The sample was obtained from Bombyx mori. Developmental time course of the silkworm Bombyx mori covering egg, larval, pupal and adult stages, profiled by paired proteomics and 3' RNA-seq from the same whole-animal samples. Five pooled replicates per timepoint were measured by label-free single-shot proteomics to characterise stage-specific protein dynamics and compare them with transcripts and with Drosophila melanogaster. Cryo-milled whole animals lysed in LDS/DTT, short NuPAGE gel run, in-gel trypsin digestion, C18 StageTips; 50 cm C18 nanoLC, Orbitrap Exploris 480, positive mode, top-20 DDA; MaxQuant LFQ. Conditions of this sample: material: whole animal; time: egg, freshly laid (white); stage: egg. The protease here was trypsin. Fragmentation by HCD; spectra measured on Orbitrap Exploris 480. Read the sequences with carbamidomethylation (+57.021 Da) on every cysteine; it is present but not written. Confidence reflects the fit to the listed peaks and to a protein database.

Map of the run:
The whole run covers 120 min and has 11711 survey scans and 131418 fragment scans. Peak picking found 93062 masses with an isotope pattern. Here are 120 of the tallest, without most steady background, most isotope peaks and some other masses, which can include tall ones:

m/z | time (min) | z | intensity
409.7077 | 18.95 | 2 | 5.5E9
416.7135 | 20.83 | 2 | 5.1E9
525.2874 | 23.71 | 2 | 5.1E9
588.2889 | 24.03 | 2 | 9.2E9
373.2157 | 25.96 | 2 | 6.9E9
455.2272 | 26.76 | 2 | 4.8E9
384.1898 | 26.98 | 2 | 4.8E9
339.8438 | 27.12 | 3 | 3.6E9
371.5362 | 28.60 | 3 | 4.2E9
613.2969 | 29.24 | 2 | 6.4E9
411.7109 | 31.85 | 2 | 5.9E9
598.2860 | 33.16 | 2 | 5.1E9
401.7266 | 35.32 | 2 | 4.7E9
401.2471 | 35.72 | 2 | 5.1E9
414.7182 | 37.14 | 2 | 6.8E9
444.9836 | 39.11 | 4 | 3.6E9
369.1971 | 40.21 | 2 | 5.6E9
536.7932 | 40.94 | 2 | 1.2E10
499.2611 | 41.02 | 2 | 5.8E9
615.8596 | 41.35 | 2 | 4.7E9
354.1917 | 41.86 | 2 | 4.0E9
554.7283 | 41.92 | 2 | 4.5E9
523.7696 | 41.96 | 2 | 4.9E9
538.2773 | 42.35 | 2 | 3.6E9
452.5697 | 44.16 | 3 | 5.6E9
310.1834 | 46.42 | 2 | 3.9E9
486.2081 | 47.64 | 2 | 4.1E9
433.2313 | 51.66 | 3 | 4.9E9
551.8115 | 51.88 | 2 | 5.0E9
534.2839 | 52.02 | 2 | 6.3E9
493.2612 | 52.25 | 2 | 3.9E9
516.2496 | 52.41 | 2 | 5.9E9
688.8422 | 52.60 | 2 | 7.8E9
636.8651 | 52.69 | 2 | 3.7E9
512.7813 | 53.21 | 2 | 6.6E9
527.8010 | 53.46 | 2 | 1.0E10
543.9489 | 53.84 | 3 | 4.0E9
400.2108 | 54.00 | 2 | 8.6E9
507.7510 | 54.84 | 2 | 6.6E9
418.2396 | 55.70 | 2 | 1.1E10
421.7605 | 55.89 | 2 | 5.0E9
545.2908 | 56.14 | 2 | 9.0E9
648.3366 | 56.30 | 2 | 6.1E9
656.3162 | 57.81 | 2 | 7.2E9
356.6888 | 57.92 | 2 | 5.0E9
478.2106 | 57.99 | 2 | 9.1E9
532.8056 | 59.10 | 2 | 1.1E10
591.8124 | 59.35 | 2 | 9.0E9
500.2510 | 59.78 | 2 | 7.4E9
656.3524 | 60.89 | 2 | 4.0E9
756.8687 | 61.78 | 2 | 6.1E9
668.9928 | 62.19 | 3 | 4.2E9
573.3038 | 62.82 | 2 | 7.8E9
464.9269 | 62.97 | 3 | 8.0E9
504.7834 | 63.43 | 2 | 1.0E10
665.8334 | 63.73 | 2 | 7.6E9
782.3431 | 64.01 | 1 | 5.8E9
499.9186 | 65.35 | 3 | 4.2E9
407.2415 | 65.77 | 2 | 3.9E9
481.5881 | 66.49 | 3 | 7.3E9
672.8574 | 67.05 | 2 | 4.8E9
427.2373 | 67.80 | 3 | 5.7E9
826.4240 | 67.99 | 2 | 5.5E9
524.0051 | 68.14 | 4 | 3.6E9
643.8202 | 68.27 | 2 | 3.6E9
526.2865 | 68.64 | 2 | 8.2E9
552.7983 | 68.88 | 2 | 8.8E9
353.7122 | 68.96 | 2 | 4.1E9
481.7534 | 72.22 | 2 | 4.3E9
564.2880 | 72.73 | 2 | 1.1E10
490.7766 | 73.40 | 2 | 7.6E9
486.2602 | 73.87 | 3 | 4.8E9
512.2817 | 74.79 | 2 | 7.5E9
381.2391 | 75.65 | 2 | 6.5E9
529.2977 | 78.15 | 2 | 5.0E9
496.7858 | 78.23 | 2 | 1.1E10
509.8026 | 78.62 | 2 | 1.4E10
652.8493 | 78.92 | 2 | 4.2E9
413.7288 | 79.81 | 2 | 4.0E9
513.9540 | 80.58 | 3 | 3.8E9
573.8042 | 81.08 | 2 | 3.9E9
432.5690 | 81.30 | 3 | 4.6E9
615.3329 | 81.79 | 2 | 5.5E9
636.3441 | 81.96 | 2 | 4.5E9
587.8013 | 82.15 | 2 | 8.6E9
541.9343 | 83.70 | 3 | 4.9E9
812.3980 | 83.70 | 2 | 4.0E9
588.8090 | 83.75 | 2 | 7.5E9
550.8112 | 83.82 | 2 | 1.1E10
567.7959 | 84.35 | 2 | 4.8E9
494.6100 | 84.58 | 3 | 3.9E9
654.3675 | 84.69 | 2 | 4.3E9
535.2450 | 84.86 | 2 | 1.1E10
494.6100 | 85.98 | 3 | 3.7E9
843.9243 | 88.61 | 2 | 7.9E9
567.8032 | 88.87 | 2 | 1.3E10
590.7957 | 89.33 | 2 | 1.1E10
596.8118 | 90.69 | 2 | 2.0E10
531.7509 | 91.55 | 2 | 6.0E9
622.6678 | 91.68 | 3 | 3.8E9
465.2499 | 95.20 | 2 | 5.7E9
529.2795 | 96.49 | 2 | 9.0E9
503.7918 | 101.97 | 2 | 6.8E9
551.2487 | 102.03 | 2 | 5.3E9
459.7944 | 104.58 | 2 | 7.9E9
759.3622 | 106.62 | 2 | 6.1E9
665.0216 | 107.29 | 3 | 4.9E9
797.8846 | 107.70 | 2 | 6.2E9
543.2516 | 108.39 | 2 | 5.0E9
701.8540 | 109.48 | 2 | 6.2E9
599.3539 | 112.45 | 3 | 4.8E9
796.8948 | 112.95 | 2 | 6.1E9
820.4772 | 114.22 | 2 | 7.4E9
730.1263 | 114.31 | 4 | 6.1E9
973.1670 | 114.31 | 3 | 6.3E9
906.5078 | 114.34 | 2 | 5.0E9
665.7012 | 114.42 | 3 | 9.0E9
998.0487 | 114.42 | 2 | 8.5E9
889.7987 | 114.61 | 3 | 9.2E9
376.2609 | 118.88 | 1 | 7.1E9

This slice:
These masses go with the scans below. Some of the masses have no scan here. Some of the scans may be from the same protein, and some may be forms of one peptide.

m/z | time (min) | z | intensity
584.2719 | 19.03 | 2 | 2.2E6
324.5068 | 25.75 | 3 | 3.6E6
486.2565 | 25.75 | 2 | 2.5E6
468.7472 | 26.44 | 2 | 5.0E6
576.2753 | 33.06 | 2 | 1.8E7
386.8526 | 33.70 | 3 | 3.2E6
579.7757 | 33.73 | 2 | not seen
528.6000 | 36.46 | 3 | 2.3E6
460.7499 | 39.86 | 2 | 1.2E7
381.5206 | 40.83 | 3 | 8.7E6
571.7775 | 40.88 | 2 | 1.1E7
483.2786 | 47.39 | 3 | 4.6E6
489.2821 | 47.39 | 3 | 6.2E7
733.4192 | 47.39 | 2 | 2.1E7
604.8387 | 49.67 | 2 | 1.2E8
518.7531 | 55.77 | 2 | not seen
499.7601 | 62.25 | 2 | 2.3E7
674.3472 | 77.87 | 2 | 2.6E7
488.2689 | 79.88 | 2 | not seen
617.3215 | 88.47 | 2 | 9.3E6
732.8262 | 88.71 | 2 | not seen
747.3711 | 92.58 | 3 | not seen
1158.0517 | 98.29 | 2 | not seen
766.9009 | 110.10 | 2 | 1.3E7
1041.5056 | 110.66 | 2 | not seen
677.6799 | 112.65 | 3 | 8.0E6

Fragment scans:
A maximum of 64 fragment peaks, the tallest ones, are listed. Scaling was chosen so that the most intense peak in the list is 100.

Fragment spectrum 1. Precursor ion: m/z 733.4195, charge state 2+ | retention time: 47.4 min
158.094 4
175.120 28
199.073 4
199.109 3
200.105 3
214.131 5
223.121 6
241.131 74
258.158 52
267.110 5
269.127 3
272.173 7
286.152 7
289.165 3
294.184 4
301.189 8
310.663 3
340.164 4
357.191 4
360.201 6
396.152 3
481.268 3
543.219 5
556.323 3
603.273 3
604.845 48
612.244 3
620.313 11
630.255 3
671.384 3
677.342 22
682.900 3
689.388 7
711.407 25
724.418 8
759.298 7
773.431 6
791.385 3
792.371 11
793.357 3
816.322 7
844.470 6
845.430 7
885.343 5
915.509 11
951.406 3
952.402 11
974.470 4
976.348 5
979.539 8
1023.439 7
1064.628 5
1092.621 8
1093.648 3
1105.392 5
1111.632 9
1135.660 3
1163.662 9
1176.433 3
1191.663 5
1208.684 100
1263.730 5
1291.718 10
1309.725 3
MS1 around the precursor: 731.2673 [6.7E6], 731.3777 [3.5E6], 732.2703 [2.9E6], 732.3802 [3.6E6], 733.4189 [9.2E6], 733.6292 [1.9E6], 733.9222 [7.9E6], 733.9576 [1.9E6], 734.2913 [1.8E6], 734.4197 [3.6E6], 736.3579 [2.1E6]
Ranked matches: {"TRPPVAAGATGLAQR": 0.99}
Peak assignments:
ion	m/z
y13+	1208.684
b2-NH3+	241.131
b2+	258.158
y13++	604.845
y1+	175.120
y10+	915.509
b14+	1291.718
y12+	1111.632
b13+	1163.662
precursor-H2O++	724.418
b11+	979.539
b12+	1092.621
y2-NH3+	286.152
y9+	844.470
y8+	773.431
a14+	1263.730
y13-NH3+	1191.663
a12+	1064.628
y3-NH3+	357.191
internal PPV	294.184
y1-NH3+	158.094
a13+	1135.660
y12++	556.323
b11-H2O++	481.268
y14++	682.900
internal AQ	200.105

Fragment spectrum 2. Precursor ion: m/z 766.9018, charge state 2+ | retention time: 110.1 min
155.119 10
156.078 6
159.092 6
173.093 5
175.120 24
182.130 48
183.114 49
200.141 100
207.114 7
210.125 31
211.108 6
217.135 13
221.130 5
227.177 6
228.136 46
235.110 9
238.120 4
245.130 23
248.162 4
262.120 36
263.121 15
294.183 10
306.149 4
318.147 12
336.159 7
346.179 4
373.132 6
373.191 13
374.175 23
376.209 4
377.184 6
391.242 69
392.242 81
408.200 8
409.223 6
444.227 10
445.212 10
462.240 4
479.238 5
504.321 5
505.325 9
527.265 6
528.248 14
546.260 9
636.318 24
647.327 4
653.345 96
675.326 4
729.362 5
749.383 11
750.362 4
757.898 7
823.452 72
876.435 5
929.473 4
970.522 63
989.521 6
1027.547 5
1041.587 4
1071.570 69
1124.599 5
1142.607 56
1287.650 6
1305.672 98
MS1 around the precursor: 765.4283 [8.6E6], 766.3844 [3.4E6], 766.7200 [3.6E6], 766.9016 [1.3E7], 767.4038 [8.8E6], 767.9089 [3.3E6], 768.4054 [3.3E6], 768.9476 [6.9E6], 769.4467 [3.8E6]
Ranked matches: {"QVYATFGIPFYAR": 0.99}
Peak assignments:
ion	m/z
a2+	200.141
y11+	1305.672
y5+	653.345
y7+	823.452
y9+	1071.570
y8+	970.522
y10+	1142.607
b2+	228.136
b2-H2O+	210.125
y1+	175.120
y5-NH3+	636.318
b3-NH3+	374.175
internal PF	245.130
b3-H2O+	373.191
internal PF-CO	217.135
internal YAT-H2O	318.147
b4-NH3+	445.212
b4-H2O+	444.227
internal YA	235.110
b5-NH3+	546.260
internal YA-CO	207.114
precursor-H2O++	757.898
internal YAT	336.159
b2-NH3+	211.108
b11+	1287.650
internal ATFG	377.184
y3+	409.223
internal AT	173.093
internal TFG	306.149
b4+	462.240

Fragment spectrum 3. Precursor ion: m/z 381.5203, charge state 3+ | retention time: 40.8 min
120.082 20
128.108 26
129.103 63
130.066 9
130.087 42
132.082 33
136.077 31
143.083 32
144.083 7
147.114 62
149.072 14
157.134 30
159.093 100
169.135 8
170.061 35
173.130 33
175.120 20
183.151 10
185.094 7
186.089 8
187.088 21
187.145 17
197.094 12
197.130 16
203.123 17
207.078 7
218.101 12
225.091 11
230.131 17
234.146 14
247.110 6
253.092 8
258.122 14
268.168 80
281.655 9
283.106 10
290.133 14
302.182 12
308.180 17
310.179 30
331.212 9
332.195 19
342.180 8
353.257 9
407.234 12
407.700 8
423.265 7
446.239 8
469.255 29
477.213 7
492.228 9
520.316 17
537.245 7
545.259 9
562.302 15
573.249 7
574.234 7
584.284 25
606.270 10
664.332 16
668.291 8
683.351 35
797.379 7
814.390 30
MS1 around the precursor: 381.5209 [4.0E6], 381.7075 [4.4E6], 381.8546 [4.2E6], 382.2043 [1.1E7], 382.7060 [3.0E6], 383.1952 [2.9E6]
Ranked matches: {"AAWMVDHGQK": 0.99}
Peak assignments:
ion	m/z
imm. W	159.093
y1-H2O+	129.103
y1+	147.114
y1-NH3+	130.087
y6+	683.351
b2+	143.083
y7+	814.390
y4+	469.255
y5+	584.284
y3+	332.195
y8-NH3++	492.228
y7++	407.700
y6++	342.180

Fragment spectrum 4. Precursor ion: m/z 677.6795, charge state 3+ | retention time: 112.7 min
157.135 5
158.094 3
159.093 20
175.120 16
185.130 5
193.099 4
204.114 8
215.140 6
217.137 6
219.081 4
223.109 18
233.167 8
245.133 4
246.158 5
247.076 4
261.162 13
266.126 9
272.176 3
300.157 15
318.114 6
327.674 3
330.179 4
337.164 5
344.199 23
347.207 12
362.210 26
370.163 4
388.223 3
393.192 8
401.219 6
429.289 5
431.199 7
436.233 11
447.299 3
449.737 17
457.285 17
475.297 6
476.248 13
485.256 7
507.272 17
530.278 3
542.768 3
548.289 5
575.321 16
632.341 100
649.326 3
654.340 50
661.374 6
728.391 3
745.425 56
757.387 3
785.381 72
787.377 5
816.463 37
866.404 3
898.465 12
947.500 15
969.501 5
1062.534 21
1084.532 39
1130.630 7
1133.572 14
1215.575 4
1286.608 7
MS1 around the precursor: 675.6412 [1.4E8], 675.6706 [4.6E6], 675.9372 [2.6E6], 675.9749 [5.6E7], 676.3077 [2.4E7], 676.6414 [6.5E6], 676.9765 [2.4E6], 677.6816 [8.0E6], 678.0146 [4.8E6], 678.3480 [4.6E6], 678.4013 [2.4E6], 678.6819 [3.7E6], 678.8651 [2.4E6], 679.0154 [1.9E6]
Ranked matches: {"HQAVAFMLADMAIGVETAR": 0.99}
Peak assignments:
ion	m/z
y6+	632.341
b7+	785.381
y7+	745.425
b6+	654.340
b10+	1084.532
y8+	816.463
y10+	1062.534
b8++	449.737
b5+	507.272
y1+	175.120
y5+	575.321
y9+	947.500
internal LAD	300.157
y11+	1133.572
y4+	476.248
b8+	898.465
y3+	347.207
b4+	436.233
b2+	266.126
b7++	393.192
internal MLAD	431.199
b12+	1286.608
b9++	485.256
internal ADM	318.114
b9+	969.501
b3+	337.164
internal LA	185.130
internal LA-CO	157.135
y2+	246.158
internal DM-CO	219.081
y3-NH3+	330.179
b5-H2O++	245.133
internal DM	247.076
b11+	1215.575
b10++	542.768
b6++	327.674
a7+	757.387
y1-NH3+	158.094

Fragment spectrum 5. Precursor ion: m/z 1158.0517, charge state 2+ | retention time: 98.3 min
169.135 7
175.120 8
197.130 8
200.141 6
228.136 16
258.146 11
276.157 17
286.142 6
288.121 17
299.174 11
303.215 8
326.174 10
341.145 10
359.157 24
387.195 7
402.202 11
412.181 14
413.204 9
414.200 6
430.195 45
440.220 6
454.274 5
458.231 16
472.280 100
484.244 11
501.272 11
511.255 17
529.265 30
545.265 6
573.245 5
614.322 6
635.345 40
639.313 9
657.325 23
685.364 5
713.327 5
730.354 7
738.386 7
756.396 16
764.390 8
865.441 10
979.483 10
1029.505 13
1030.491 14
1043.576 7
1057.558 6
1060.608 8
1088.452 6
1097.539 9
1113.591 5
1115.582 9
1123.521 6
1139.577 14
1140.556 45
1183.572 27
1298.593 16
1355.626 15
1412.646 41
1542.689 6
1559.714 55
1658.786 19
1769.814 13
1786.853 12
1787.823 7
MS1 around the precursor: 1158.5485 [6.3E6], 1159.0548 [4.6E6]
Ranked matches: {"AATDAVQVFGGN[Deamidated]GFNTEYPVEK": 0.99}
Peak assignments:
ion	m/z
y4+	472.280
y14+	1559.714
b5+	430.195
y13+	1412.646
y5+	635.345
b6+	529.265
y10+	1183.572
b4+	359.157
b7+	657.325
y15+	1658.786
internal ATD	288.121
y2+	276.157
b6-H2O+	511.255
b8+	756.396
internal VQ	228.136
y11+	1298.593
y12+	1355.626
b5-H2O+	412.181
y16-NH3+	1769.814
y16+	1786.853
y2-H2O+	258.146
a6+	501.272
internal AVQ	299.174
a5+	402.202
b4-H2O+	341.145
y8+	979.483
y7+	865.441
internal PVE	326.174
b7-H2O+	639.313
y6+	764.390
internal PV	197.130
internal PV-CO	169.135
b8-H2O+	738.386
internal DAVQ	414.200
y14-NH3+	1542.689
internal DAV	286.142
internal VQ-CO	200.141
y4-H2O+	454.274

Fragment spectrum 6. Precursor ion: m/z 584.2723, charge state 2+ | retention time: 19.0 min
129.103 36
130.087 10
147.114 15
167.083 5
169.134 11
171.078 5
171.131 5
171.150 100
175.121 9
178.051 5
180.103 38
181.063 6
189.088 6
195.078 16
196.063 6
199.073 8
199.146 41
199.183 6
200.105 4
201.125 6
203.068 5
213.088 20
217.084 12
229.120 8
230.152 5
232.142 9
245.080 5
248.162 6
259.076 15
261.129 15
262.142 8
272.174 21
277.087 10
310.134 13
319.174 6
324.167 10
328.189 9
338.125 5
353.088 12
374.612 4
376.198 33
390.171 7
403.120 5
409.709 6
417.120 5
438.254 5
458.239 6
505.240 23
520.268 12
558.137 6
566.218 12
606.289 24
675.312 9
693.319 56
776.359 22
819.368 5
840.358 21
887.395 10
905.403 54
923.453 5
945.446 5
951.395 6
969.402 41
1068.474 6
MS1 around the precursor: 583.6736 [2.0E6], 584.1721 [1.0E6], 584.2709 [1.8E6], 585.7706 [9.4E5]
Ranked matches: {"VVEM[Oxidation]STEGSGR": 0.99}
Peak assignments:
ion	m/z
a2+	171.150
y7+	693.319
y9-CH4SO+	905.403
b2+	199.146
y9+	969.402
y4+	376.198
y6+	606.289
y5+	505.240
y8-CH4SO+	776.359
y8+	840.358
internal EM[Oxidation]-H2O	259.076
internal EM[Oxidation]	277.087
y7-H2O+	675.312
b3+	328.189
y1+	175.121
y2+	232.142
internal VE	229.120
y3+	319.174
internal ST	189.088
internal VE-CO	201.125
y10+	1068.474
y9-H2O+	951.395
internal ST-H2O	171.078

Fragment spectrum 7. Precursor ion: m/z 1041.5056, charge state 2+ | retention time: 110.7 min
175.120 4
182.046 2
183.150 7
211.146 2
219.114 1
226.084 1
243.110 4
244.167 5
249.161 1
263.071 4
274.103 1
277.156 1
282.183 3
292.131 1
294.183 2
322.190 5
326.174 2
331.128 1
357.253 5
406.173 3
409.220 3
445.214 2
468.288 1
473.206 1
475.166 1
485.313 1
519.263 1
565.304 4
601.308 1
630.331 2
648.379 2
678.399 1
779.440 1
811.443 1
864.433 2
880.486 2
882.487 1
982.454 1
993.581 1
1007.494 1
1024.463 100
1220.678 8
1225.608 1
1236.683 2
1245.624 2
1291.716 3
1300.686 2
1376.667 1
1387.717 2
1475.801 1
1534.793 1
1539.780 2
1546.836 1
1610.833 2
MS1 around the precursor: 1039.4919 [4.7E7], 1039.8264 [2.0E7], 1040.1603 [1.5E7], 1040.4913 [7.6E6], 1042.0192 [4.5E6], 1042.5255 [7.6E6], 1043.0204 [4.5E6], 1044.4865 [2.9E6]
Ranked matches: {"VGISDAYMTDAFYYQIPK": 0.90}
Peak assignments:
ion	m/z
y3+	357.253
y2+	244.167
y5+	648.379
y10+	1245.624
y11+	1376.667
y4-NH3+	468.288
y4+	485.313
y6+	811.443
Looks chimeric with: DM[Oxidation]PIATM[Oxidation]APGALSFYQPLK (2+, m/z 1042.02): b2+ 263.071, y7+ 882.487, y11+ 1220.678, y12+ 1291.716, y15+ 1610.833

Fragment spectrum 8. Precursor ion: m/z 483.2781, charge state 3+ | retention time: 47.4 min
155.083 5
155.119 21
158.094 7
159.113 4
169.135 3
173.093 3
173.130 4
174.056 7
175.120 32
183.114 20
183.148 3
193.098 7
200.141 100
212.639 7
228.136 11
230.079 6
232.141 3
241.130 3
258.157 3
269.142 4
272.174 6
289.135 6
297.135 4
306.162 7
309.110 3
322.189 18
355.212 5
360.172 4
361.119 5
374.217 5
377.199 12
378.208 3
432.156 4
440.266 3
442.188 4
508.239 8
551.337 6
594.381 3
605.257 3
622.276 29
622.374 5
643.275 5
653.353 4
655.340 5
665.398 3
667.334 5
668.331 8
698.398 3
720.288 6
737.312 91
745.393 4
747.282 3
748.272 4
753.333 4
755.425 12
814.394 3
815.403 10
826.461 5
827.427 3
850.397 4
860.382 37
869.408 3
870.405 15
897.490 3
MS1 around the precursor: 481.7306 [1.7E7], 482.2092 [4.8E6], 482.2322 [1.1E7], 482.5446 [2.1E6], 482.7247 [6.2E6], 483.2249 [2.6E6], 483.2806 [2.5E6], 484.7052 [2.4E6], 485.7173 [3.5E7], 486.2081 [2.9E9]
Ranked matches: {"TRPPVAAGAT[Dehydrated]GLAQR": 0.35}
Peak assignments:
ion	m/z
y1+	175.120
y8+	755.425
y1-NH3+	158.094
b5+	551.337
b3+	355.212
y9+	826.461
y3+	374.217
b6+	622.374
y8++	378.208
b2-NH3+	241.130
b2+	258.157
y10+	897.490
a6+	594.381
y7+	698.398

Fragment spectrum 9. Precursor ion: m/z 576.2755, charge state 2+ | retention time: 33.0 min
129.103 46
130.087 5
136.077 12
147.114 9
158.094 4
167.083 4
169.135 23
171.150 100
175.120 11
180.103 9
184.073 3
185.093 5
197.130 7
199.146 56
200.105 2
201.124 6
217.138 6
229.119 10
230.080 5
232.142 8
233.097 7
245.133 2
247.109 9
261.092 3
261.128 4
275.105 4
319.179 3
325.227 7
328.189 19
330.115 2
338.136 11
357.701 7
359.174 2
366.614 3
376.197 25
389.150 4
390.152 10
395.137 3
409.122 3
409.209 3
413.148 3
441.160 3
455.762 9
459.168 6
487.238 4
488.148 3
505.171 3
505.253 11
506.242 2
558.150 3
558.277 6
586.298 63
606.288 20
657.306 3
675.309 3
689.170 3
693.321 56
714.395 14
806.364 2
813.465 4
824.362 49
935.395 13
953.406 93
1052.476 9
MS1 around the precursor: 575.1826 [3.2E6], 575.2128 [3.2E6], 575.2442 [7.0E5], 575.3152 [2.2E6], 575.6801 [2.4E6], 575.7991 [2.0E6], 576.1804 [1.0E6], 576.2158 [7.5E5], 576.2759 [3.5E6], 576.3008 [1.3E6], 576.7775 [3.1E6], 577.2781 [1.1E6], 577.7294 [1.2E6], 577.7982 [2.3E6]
Compared with scan 6, the neutral mass is about 15.99 Da lighter. Recurring here: scan 6's b2+, b3+, y1+, y2+, y4+, y6+ and y7+. Shifted by that mass: that scan's y8+ to 824.362, y9+ to 953.406, y10+ to 1052.476.
Ranked matches: {"VVEMSTEGSGR": 0.99}
Peak assignments:
ion	m/z
a2+	171.150
y9+	953.406
y7+	693.321
b2+	199.146
y8+	824.362
y4+	376.197
y6+	606.288
b3+	328.189
y9-H2O+	935.395
y1+	175.120
internal VE	229.119
y10+	1052.476
y2+	232.142
internal EM-CO	233.097
internal VE-CO	201.124
y1-NH3+	158.094
y7-H2O+	675.309
internal EM	261.092
y4-NH3+	359.174

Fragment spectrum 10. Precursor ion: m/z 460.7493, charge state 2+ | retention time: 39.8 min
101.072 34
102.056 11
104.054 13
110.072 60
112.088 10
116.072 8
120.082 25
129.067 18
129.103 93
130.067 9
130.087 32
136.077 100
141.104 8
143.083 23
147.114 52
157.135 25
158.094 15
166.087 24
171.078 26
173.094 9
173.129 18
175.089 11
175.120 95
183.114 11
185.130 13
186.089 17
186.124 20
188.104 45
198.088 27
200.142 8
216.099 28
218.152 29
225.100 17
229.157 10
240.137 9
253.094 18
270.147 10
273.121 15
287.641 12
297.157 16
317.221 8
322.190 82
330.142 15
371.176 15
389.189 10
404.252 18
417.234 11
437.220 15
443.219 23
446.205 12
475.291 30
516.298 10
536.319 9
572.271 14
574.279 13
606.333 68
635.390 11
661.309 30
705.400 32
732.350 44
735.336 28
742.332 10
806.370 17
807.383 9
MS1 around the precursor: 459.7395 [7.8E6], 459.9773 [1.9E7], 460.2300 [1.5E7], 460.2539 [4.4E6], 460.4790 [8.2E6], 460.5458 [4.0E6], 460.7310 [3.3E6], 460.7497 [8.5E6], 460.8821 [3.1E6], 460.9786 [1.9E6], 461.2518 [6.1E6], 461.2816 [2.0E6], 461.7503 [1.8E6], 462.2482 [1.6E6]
Ranked matches: {"NTVMASVAK": 0.99}
Peak assignments:
ion	m/z
y1-H2O+	129.103
y6+	606.333
y1+	147.114
a2+	188.104
y1-NH3+	130.087
y7+	705.400
y5+	475.291
y2+	218.152
b2+	216.099
b2-H2O+	198.088
y4+	404.252
b3-H2O+	297.157
imm. M	104.054
b4+	446.205
internal VMAS	389.189
y3+	317.221
y2-H2O+	200.142

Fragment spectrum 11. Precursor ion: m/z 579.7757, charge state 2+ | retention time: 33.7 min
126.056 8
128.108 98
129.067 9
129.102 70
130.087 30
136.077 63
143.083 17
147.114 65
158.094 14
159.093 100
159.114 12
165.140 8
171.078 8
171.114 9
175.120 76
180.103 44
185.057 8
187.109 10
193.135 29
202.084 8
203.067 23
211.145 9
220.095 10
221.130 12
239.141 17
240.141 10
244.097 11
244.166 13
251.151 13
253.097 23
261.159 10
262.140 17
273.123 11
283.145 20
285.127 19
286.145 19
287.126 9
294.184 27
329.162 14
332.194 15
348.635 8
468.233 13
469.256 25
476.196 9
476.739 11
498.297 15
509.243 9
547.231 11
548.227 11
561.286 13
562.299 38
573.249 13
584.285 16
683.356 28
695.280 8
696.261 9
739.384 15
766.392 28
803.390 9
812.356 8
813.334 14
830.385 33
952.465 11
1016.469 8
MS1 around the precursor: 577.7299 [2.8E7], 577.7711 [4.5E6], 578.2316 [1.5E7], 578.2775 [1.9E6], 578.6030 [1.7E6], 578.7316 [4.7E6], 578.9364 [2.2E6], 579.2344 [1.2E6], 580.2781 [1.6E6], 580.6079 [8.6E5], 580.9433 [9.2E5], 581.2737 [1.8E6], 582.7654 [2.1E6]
Against scan 3, this peptide measures about 16.00 Da heavier. The peaks in common include scan 3's b2+, y1+, y3+, y4+, y5+ and y6+. Shifted by that mass: that scan's y7+ to 830.385.
Ranked matches: {"AAWM[Oxidation]VDHGQK": 0.99}
Peak assignments:
ion	m/z
imm. W	159.093
y1-H2O+	129.102
y1+	147.114
y7+	830.385
y1-NH3+	130.087
y6+	683.356
y7-CH4SO+	766.392
y4+	469.256
b2+	143.083
y5+	584.285
y3+	332.194
b3+	329.162
y8-CH4SO+	952.465
b4+	476.196
y8+	1016.469

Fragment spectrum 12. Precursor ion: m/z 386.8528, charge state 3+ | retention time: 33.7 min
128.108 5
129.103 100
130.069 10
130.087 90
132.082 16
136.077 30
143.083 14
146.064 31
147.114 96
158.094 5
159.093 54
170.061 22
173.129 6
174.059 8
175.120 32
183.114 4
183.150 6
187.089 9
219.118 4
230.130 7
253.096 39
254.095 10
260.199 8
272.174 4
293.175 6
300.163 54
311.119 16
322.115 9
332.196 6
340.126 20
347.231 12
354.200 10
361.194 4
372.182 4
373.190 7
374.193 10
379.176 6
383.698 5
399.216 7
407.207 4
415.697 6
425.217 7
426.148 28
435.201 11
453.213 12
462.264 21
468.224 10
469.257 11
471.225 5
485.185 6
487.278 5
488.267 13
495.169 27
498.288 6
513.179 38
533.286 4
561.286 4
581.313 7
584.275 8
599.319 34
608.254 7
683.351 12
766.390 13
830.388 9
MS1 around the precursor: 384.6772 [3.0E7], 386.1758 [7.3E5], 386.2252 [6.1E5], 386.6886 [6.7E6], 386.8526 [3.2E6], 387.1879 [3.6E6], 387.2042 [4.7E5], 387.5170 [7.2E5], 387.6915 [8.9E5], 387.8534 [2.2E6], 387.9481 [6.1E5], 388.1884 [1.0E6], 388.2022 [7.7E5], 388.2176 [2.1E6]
The same neutral mass as scan 11, in a different charge state and at about the same time. The peaks in common include scan 11's b2+, y1+, y3+, y4+, y5+, y6+ and y7+.
Ranked matches: {"AAWM[Oxidation]VDHGQK": 0.99}
Peak assignments:
ion	m/z
y1-H2O+	129.103
y1+	147.114
y1-NH3+	130.087
imm. W	159.093
b2+	143.083
y7-CH4SO+	766.390
y6+	683.351
y4+	469.257
y7+	830.388
y5+	584.275
y7++	415.697
y3+	332.196
y7-CH4SO++	383.698

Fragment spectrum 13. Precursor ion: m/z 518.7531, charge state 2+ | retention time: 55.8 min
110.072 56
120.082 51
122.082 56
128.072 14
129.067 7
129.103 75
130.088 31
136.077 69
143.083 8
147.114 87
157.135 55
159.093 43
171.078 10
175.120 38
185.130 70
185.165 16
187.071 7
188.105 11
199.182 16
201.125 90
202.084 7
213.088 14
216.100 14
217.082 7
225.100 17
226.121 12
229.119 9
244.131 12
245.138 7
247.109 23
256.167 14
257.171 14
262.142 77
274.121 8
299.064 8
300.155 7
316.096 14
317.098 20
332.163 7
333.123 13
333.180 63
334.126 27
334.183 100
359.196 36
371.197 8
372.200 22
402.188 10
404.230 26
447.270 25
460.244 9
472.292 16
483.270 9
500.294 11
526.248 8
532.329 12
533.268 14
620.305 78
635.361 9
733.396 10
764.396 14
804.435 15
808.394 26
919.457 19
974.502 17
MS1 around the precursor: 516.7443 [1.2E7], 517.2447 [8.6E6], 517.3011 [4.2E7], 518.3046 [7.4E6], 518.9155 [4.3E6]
Ranked matches: {"DISNFTPDK": 0.99}
Peak assignments:
ion	m/z
a2+	201.125
y1+	147.114
y2+	262.142
y1-H2O+	129.103
imm. F	120.082
y3+	359.196
y1-NH3+	130.088
y7+	808.394
y2-H2O+	244.131
y4+	460.244
b2+	229.119

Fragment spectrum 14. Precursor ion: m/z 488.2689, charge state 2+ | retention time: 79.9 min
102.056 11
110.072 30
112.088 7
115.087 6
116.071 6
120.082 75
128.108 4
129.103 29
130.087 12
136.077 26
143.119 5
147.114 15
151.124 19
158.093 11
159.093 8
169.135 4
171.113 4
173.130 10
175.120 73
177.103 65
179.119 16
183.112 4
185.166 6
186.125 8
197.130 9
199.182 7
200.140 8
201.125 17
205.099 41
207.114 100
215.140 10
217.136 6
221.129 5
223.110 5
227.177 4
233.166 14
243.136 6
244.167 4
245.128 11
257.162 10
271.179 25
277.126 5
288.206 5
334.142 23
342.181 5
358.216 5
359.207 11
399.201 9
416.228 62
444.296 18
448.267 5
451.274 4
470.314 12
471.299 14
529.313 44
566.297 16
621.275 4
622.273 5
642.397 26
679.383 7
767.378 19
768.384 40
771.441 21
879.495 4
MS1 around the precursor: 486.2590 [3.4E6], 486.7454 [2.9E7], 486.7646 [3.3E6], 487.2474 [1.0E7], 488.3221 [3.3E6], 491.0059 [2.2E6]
Ranked matches: {"GFELLGPSR": 0.99}
Peak assignments:
ion	m/z
imm. F	120.082
y1+	175.120
a2+	177.103
y4+	416.228
y5+	529.313
b2+	205.099
y6+	642.397
b3+	334.142
y7+	771.441
y1-NH3+	158.093
y2-NH3+	245.128
imm. E	102.056
y3+	359.207
internal EL-CO	215.140
y4-NH3+	399.201
imm. R-NH3	112.088
internal LL-CO	199.182
internal EL	243.136
internal LG-CO	143.119
y3-NH3+	342.181
internal LL	227.177
internal LG	171.113

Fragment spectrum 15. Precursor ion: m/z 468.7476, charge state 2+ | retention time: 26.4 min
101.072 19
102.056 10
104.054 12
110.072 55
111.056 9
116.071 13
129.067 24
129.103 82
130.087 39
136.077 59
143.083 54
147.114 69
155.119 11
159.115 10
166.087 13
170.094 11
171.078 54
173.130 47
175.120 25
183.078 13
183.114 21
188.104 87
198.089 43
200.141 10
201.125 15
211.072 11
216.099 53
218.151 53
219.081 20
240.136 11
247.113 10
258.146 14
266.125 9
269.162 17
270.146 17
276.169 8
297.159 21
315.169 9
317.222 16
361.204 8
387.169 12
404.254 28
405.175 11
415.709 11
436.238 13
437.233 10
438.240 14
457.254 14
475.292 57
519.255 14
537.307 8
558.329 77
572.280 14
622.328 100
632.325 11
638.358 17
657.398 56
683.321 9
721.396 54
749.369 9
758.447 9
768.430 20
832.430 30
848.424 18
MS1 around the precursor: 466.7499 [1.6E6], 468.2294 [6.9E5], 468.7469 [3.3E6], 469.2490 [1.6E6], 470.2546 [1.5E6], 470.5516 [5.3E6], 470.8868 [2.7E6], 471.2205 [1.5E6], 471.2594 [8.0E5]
Compared with scan 10, the neutral mass is about 16.00 Da heavier. Recurring here: that scan's b2+, y1+, y2+, y3+, y4+ and y5+. Shifted by that mass: scan 10's y6+ to 622.328, y7+ to 721.396.
Ranked matches: {"NTVM[Oxidation]ASVAK": 0.99}
Peak assignments:
ion	m/z
y6+	622.328
a2+	188.104
y1-H2O+	129.103
y6-CH4SO+	558.329
y1+	147.114
y5+	475.292
y7-CH4SO+	657.398
y7+	721.396
y2+	218.151
b2+	216.099
b2-H2O+	198.089
y1-NH3+	130.087
y4+	404.254
b3-H2O+	297.159
y3+	317.222
y2-NH3+	201.125
internal ASV	258.146
imm. M	104.054
internal ASV-H2O	240.136
y2-H2O+	200.141
y8-CH4SO+	758.447
b3+	315.169
y7++	361.204

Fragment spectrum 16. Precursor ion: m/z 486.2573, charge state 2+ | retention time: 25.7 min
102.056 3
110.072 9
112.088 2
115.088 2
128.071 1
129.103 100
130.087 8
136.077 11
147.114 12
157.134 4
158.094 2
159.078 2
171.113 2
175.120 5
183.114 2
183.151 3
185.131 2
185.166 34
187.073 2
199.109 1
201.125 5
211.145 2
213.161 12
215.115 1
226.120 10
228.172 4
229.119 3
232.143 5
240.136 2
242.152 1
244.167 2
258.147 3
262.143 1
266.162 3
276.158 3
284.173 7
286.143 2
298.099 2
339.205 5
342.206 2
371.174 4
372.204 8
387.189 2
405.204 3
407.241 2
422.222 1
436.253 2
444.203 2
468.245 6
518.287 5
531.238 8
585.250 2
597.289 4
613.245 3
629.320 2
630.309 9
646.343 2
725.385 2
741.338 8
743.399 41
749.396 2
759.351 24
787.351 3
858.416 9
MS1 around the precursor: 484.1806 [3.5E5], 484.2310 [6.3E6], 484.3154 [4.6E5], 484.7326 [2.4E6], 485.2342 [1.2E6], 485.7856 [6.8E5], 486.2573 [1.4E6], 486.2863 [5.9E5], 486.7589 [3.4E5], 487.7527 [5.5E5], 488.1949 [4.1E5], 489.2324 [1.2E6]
Ranked matches: {"IVEVSCHK": 0.99}
Peak assignments:
ion	m/z
y1-H2O+	129.103
a2+	185.166
y6+	759.351
b2+	213.161
y1+	147.114
imm. H	110.072
y7+	858.416
y5+	630.309
y4+	531.238
y1-NH3+	130.087
y6-H2O+	741.338
y2+	284.173
y6-H2O++	371.174
imm. E	102.056
y2-H2O+	266.162
y3+	444.203
b3+	342.206

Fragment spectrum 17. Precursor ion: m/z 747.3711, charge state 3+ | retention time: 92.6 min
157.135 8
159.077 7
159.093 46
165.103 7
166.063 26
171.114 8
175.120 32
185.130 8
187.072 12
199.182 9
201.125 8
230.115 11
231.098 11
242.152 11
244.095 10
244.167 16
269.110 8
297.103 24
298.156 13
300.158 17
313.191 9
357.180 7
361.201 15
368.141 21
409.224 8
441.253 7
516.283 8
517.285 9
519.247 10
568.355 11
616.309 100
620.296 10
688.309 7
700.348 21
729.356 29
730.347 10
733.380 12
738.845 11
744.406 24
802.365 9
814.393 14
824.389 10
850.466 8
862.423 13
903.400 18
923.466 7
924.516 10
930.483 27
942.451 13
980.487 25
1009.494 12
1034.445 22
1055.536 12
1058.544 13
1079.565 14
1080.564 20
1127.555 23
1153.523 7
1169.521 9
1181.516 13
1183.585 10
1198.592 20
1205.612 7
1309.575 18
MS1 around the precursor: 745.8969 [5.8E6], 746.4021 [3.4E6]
Ranked matches: {"SAAKPIPTTGFCFELTDEQK": 0.99}
Peak assignments:
ion	m/z
b12++	616.309
internal PTT	300.158
y7+	862.423
y6+	733.380
y8+	1009.494
b6+	568.355
b3+	230.115
y5+	620.296
y4+	519.247
b10+	924.516
y9+	1169.521
b9-NH3+	850.466
internal PTTG	357.180
b2+	159.077

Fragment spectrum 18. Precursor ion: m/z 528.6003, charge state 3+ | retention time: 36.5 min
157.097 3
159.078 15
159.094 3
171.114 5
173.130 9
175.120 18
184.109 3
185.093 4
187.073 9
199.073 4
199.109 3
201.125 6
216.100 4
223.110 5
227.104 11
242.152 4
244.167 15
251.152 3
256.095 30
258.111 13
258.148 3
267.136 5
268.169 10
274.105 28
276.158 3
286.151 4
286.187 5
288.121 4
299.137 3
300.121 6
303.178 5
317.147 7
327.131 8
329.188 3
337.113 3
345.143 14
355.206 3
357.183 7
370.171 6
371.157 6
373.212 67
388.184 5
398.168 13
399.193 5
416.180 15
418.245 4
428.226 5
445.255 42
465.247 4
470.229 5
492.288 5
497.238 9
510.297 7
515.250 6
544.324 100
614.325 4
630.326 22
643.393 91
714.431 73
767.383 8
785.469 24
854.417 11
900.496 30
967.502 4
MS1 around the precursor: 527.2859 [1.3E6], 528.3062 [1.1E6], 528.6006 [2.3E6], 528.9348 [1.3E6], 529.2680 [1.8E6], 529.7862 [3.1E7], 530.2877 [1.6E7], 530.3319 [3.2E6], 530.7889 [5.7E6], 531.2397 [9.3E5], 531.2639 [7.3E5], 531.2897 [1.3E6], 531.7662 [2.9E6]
Ranked matches: {"LSSNTNLSHPDATAR": 0.90}
Peak assignments:
ion	m/z
y6+	630.326
y1+	175.120
y8+	854.417
a2+	173.130
y7+	767.383
b2+	201.125
y5++	267.136
y4+	418.245
y9+	967.502

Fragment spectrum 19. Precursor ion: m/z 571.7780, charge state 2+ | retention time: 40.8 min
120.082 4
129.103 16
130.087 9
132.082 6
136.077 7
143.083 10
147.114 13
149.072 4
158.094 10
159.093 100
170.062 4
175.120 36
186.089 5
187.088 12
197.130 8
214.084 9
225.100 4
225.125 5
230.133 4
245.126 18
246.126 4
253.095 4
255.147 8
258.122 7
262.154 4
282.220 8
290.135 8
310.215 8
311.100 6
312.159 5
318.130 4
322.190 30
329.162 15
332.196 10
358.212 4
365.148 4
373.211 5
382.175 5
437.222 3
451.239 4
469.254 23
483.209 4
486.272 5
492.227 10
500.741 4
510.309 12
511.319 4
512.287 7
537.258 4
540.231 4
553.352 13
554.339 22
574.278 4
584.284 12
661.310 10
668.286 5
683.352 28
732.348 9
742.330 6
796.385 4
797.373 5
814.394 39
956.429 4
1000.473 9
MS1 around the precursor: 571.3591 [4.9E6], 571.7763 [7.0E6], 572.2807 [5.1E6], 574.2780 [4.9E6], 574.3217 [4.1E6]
The same neutral mass as scan 3, at another charge and at about the same time. Shared peaks include that scan's b2+, y1+, y3+, y4+, y5+, y6+ and y7+.
Ranked matches: {"AAWMVDHGQK": 0.99}
Peak assignments:
ion	m/z
imm. W	159.093
y7+	814.394
y6+	683.352
y4+	469.254
y1-H2O+	129.103
b3+	329.162
y1+	147.114
y5+	584.284
b2+	143.083
y3+	332.196
y8-NH3++	492.227
internal GQ-CO	158.094
y8+	1000.473
y1-NH3+	130.087
internal WM-CO	290.135
internal GQ	186.089
y7-NH3+	797.373
y7-H2O+	796.385
internal DH	253.095
y8++	500.741
internal DH-CO	225.100
internal MVDH	483.209
internal WM	318.130

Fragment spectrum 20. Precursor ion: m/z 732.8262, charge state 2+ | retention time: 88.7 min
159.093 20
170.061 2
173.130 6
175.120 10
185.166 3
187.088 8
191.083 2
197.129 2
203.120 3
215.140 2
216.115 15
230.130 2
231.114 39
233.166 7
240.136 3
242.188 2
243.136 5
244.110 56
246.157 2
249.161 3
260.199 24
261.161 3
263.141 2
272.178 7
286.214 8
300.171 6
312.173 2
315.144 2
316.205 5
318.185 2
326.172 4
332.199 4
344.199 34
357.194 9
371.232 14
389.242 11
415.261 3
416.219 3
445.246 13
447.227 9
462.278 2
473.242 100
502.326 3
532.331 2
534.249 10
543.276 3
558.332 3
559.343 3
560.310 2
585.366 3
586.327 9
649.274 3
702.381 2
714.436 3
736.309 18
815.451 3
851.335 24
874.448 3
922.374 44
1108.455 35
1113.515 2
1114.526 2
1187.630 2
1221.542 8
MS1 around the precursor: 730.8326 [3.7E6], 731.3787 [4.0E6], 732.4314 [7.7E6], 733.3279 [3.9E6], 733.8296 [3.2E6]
Ranked matches: {"GWLWADSDCQAR": 0.99}
Peak assignments:
ion	m/z
b2+	244.110
y8+	922.374
y9+	1108.455
y7+	851.335
imm. W	159.093
y6+	736.309
a2+	216.115
y4+	534.249
y1+	175.120
b3+	357.194
y10+	1221.542
y5+	649.274
b4+	543.276
y2+	246.157

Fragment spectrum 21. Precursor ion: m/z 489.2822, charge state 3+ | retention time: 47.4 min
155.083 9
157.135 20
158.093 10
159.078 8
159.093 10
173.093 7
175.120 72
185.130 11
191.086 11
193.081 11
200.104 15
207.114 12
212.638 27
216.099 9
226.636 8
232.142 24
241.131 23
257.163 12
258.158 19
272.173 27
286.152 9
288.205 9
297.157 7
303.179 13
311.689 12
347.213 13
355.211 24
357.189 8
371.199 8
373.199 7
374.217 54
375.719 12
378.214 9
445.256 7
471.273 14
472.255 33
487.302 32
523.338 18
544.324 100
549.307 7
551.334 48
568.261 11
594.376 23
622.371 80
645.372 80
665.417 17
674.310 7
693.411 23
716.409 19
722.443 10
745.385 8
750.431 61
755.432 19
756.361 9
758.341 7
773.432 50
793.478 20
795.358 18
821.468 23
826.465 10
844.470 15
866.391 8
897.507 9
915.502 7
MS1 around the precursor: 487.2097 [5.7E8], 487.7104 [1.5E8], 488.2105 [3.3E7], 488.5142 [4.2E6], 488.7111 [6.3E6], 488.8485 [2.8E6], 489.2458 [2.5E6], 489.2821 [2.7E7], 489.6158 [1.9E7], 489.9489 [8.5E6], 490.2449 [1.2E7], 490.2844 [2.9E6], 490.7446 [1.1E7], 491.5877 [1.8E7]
Same neutral mass as scan 1, in a different charge state and at about the same time. The peaks in common include that scan's b2+, y1+, y8+, y9+ and y10+.
Ranked matches: {"TRPPVAAGATGLAQR": 0.99}
Peak assignments:
ion	m/z
y5+	544.324
b6+	622.371
y6+	645.372
y1+	175.120
b8+	750.431
y3+	374.217
y8+	773.432
b5+	551.334
y4+	487.302
b3+	355.211
b9+	821.468
b7+	693.411
a6+	594.376
b2-NH3+	241.131
internal LA-CO	157.135
a9+	793.478
b2+	258.158
y7+	716.409
a5+	523.338
a7+	665.417
y9+	844.470
internal AQ	200.104
y2+	303.179
b8++	375.719
b6++	311.689
internal LA	185.130
y9-H2O+	826.465
y1-NH3+	158.093
y2-NH3+	286.152
y8-H2O++	378.214
internal AT-H2O	155.083
b4++	226.636
y3-NH3+	357.189
internal TG	159.078
internal AT	173.093
y10+	915.502

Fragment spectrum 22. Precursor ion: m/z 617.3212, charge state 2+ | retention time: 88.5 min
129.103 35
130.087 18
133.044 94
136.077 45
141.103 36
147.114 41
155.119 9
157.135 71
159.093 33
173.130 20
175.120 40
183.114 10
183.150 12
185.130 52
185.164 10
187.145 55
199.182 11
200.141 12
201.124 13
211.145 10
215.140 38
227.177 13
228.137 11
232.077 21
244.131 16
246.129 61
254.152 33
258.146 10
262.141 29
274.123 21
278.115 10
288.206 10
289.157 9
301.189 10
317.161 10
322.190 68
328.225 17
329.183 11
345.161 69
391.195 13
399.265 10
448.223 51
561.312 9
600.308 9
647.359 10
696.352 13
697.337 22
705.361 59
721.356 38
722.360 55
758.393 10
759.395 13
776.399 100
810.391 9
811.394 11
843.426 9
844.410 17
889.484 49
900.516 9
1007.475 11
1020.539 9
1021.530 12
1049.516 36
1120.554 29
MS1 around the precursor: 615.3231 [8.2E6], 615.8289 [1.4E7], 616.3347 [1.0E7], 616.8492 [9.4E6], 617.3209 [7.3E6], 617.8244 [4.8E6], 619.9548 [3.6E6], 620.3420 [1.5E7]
Ranked matches: {"IACLASGLWDK": 0.99}
Peak assignments:
ion	m/z
y7+	776.399
imm. C(cam)	133.044
a2+	157.135
b3+	345.161
internal CL-CO	246.129
y6+	705.361
b2+	185.130
y3+	448.223
y8+	889.484
y1+	147.114
y9+	1049.516
y1-H2O+	129.103
imm. W	159.093
y2+	262.141
y10+	1120.554
internal CL	274.123
internal AC	232.077
y1-NH3+	130.087
y2-H2O+	244.131
internal LASG	329.183
y7-H2O+	758.393
internal SGL	258.146
y4+	561.312

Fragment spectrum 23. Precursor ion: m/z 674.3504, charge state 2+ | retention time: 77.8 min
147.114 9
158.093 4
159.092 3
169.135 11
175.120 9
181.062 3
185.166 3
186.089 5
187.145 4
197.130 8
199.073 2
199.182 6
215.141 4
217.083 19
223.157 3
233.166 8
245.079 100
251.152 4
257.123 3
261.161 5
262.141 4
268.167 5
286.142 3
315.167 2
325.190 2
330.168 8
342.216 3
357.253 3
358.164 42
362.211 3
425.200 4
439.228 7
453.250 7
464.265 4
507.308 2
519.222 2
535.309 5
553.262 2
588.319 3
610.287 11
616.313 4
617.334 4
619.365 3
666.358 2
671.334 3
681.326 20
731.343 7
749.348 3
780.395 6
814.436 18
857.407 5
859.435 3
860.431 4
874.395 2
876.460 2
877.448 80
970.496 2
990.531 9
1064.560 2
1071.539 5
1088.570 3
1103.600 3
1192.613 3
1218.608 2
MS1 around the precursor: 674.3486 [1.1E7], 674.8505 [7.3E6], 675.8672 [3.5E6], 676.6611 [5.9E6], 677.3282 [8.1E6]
Ranked matches: {"DEIIPVAGQYDK": 0.99}
Peak assignments:
ion	m/z
b2+	245.079
y8+	877.448
b3+	358.164
y6+	681.326
a2+	217.083
internal PV-CO	169.135
y5+	610.287
y9+	990.531
y1+	147.114
a3+	330.168
internal PV	197.130
internal PVAGQ	453.250
y8++	439.228
y7+	780.395
internal PVA	268.167
internal GQ	186.089
internal PVAGQY	616.313
y2+	262.141
internal GQ-CO	158.093
y8-H2O+	859.435
y4+	553.262
internal PVAG	325.190

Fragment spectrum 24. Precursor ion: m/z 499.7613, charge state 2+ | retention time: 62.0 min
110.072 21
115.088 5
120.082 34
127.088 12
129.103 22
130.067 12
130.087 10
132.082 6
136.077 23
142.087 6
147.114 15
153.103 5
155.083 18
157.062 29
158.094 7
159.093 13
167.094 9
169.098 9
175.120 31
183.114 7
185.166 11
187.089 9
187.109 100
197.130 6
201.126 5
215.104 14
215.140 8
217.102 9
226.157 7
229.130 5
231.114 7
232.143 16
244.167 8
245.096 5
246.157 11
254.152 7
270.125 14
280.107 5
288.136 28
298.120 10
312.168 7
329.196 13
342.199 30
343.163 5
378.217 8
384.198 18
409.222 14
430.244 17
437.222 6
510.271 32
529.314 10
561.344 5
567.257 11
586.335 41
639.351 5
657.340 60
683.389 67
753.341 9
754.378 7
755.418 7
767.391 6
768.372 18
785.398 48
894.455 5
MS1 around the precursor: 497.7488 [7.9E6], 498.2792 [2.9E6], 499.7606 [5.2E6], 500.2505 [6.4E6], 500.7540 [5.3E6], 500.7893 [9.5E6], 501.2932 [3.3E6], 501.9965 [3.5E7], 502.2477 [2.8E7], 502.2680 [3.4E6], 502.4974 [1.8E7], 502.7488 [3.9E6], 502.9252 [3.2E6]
Ranked matches: {"EWPGVTPGR": 0.99}
Peak assignments:
ion	m/z
y7+	683.389
y6+	586.335
y1+	175.120
y7++	342.199
a2+	288.136
y4+	430.244
y2+	232.143
imm. W	159.093
y3+	329.196
y5+	529.314
b2-H2O+	298.120
internal PGV	254.152
y1-NH3+	158.094
y3-NH3+	312.168
Looks chimeric with: DVQFTYAR (2+, m/z 500.25): b2+ 215.104, y2+ 246.157, b3+ 343.163, y3+ 409.222, y4+ 510.271, y5+ 657.340, y6+ 785.398

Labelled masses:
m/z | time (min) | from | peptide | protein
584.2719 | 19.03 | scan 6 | VVEM[Oxidation]STEGSGR | Ubiquitin carboxyl-terminal hydrolase 7 (A0A8R2C6P0)
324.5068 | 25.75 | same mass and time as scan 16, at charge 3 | IVEVSCHK | Ubiquitin carboxyl-terminal hydrolase 7 (A0A8R2C6P0)
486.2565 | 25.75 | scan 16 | IVEVSCHK | Ubiquitin carboxyl-terminal hydrolase 7 (A0A8R2C6P0)
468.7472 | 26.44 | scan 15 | NTVM[Oxidation]ASVAK | Medium-chain specific acyl-CoA dehydrogenase, mitochondrial (A0A8R2APE9)
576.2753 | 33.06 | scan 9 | VVEMSTEGSGR | Ubiquitin carboxyl-terminal hydrolase 7 (A0A8R2C6P0)
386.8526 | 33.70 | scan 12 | AAWM[Oxidation]VDHGQK | Medium-chain specific acyl-CoA dehydrogenase, mitochondrial (A0A8R2APE9)
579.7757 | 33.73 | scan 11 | AAWM[Oxidation]VDHGQK | Medium-chain specific acyl-CoA dehydrogenase, mitochondrial (A0A8R2APE9)
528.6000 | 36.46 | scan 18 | LSSNTNLSHPDATAR | Ubiquitin carboxyl-terminal hydrolase 7 (A0A8R2C6P0)
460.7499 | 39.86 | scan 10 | NTVMASVAK | Medium-chain specific acyl-CoA dehydrogenase, mitochondrial (A0A8R2APE9)
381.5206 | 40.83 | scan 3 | AAWMVDHGQK | Medium-chain specific acyl-CoA dehydrogenase, mitochondrial (A0A8R2APE9)
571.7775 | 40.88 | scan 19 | AAWMVDHGQK | Medium-chain specific acyl-CoA dehydrogenase, mitochondrial (A0A8R2APE9)
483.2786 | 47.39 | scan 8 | TRPPVAAGAT[Dehydrated]GLAQR (only a guess) | Medium-chain specific acyl-CoA dehydrogenase, mitochondrial (A0A8R2APE9), if the peptide is right
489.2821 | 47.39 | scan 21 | TRPPVAAGATGLAQR | Medium-chain specific acyl-CoA dehydrogenase, mitochondrial (A0A8R2APE9)
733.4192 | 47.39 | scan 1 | TRPPVAAGATGLAQR | Medium-chain specific acyl-CoA dehydrogenase, mitochondrial (A0A8R2APE9)
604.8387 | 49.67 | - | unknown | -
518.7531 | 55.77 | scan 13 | DISNFTPDK | PSI domain-containing protein (A0A8R2GD22)
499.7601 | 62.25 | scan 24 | EWPGVTPGR | Medium-chain specific acyl-CoA dehydrogenase, mitochondrial (A0A8R2APE9)
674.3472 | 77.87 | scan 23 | DEIIPVAGQYDK | Medium-chain specific acyl-CoA dehydrogenase, mitochondrial (A0A8R2APE9)
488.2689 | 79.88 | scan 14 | GFELLGPSR | Uncharacterized protein (A0A8R1WLV1)
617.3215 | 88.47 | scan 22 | IACLASGLWDK | Uncharacterized protein (A0A8R1WLV1)
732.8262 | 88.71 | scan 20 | GWLWADSDCQAR | Uncharacterized protein (A0A8R1WLV1)
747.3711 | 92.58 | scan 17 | SAAKPIPTTGFCFELTDEQK | Medium-chain specific acyl-CoA dehydrogenase, mitochondrial (A0A8R2APE9)
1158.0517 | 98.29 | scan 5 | AATDAVQVFGGN[Deamidated]GFNTEYPVEK | Medium-chain specific acyl-CoA dehydrogenase, mitochondrial (A0A8R2APE9)
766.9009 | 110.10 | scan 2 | QVYATFGIPFYAR | Ubiquitin carboxyl-terminal hydrolase 7 (A0A8R2C6P0)
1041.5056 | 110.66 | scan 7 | VGISDAYMTDAFYYQIPK | PSI domain-containing protein (A0A8R2GD22)
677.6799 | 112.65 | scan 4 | HQAVAFMLADMAIGVETAR | Medium-chain specific acyl-CoA dehydrogenase, mitochondrial (A0A8R2APE9)

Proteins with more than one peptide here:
- Scans 1, 3, 4, 5, 10, 11, 12, 15, 17, 19, 21, 23 and 24: 8 peptides of Medium-chain specific acyl-CoA dehydrogenase, mitochondrial (A0A8R2APE9). These scans cover residues 26-45, 57-68, 227-235, 280-294, 316-334, 340-358 and 368-389 of its 423 residues. Scan 8 may belong here too.
- Scans 2, 6, 9, 16 and 18: 4 peptides of Ubiquitin carboxyl-terminal hydrolase 7 (A0A8R2C6P0). These scans cover residues 944-954, 957-964, 1013-1025 and 1079-1093 of its 1121 residues.
- Scans 7 and 13: 2 peptides of PSI domain-containing protein (A0A8R2GD22). These scans cover residues 143-151 and 326-343 of its 533 residues.
- Scans 14, 20 and 22: 3 peptides of Uncharacterized protein (A0A8R1WLV1). These scans cover residues 50-58, 342-353 and 523-533 of its 827 residues.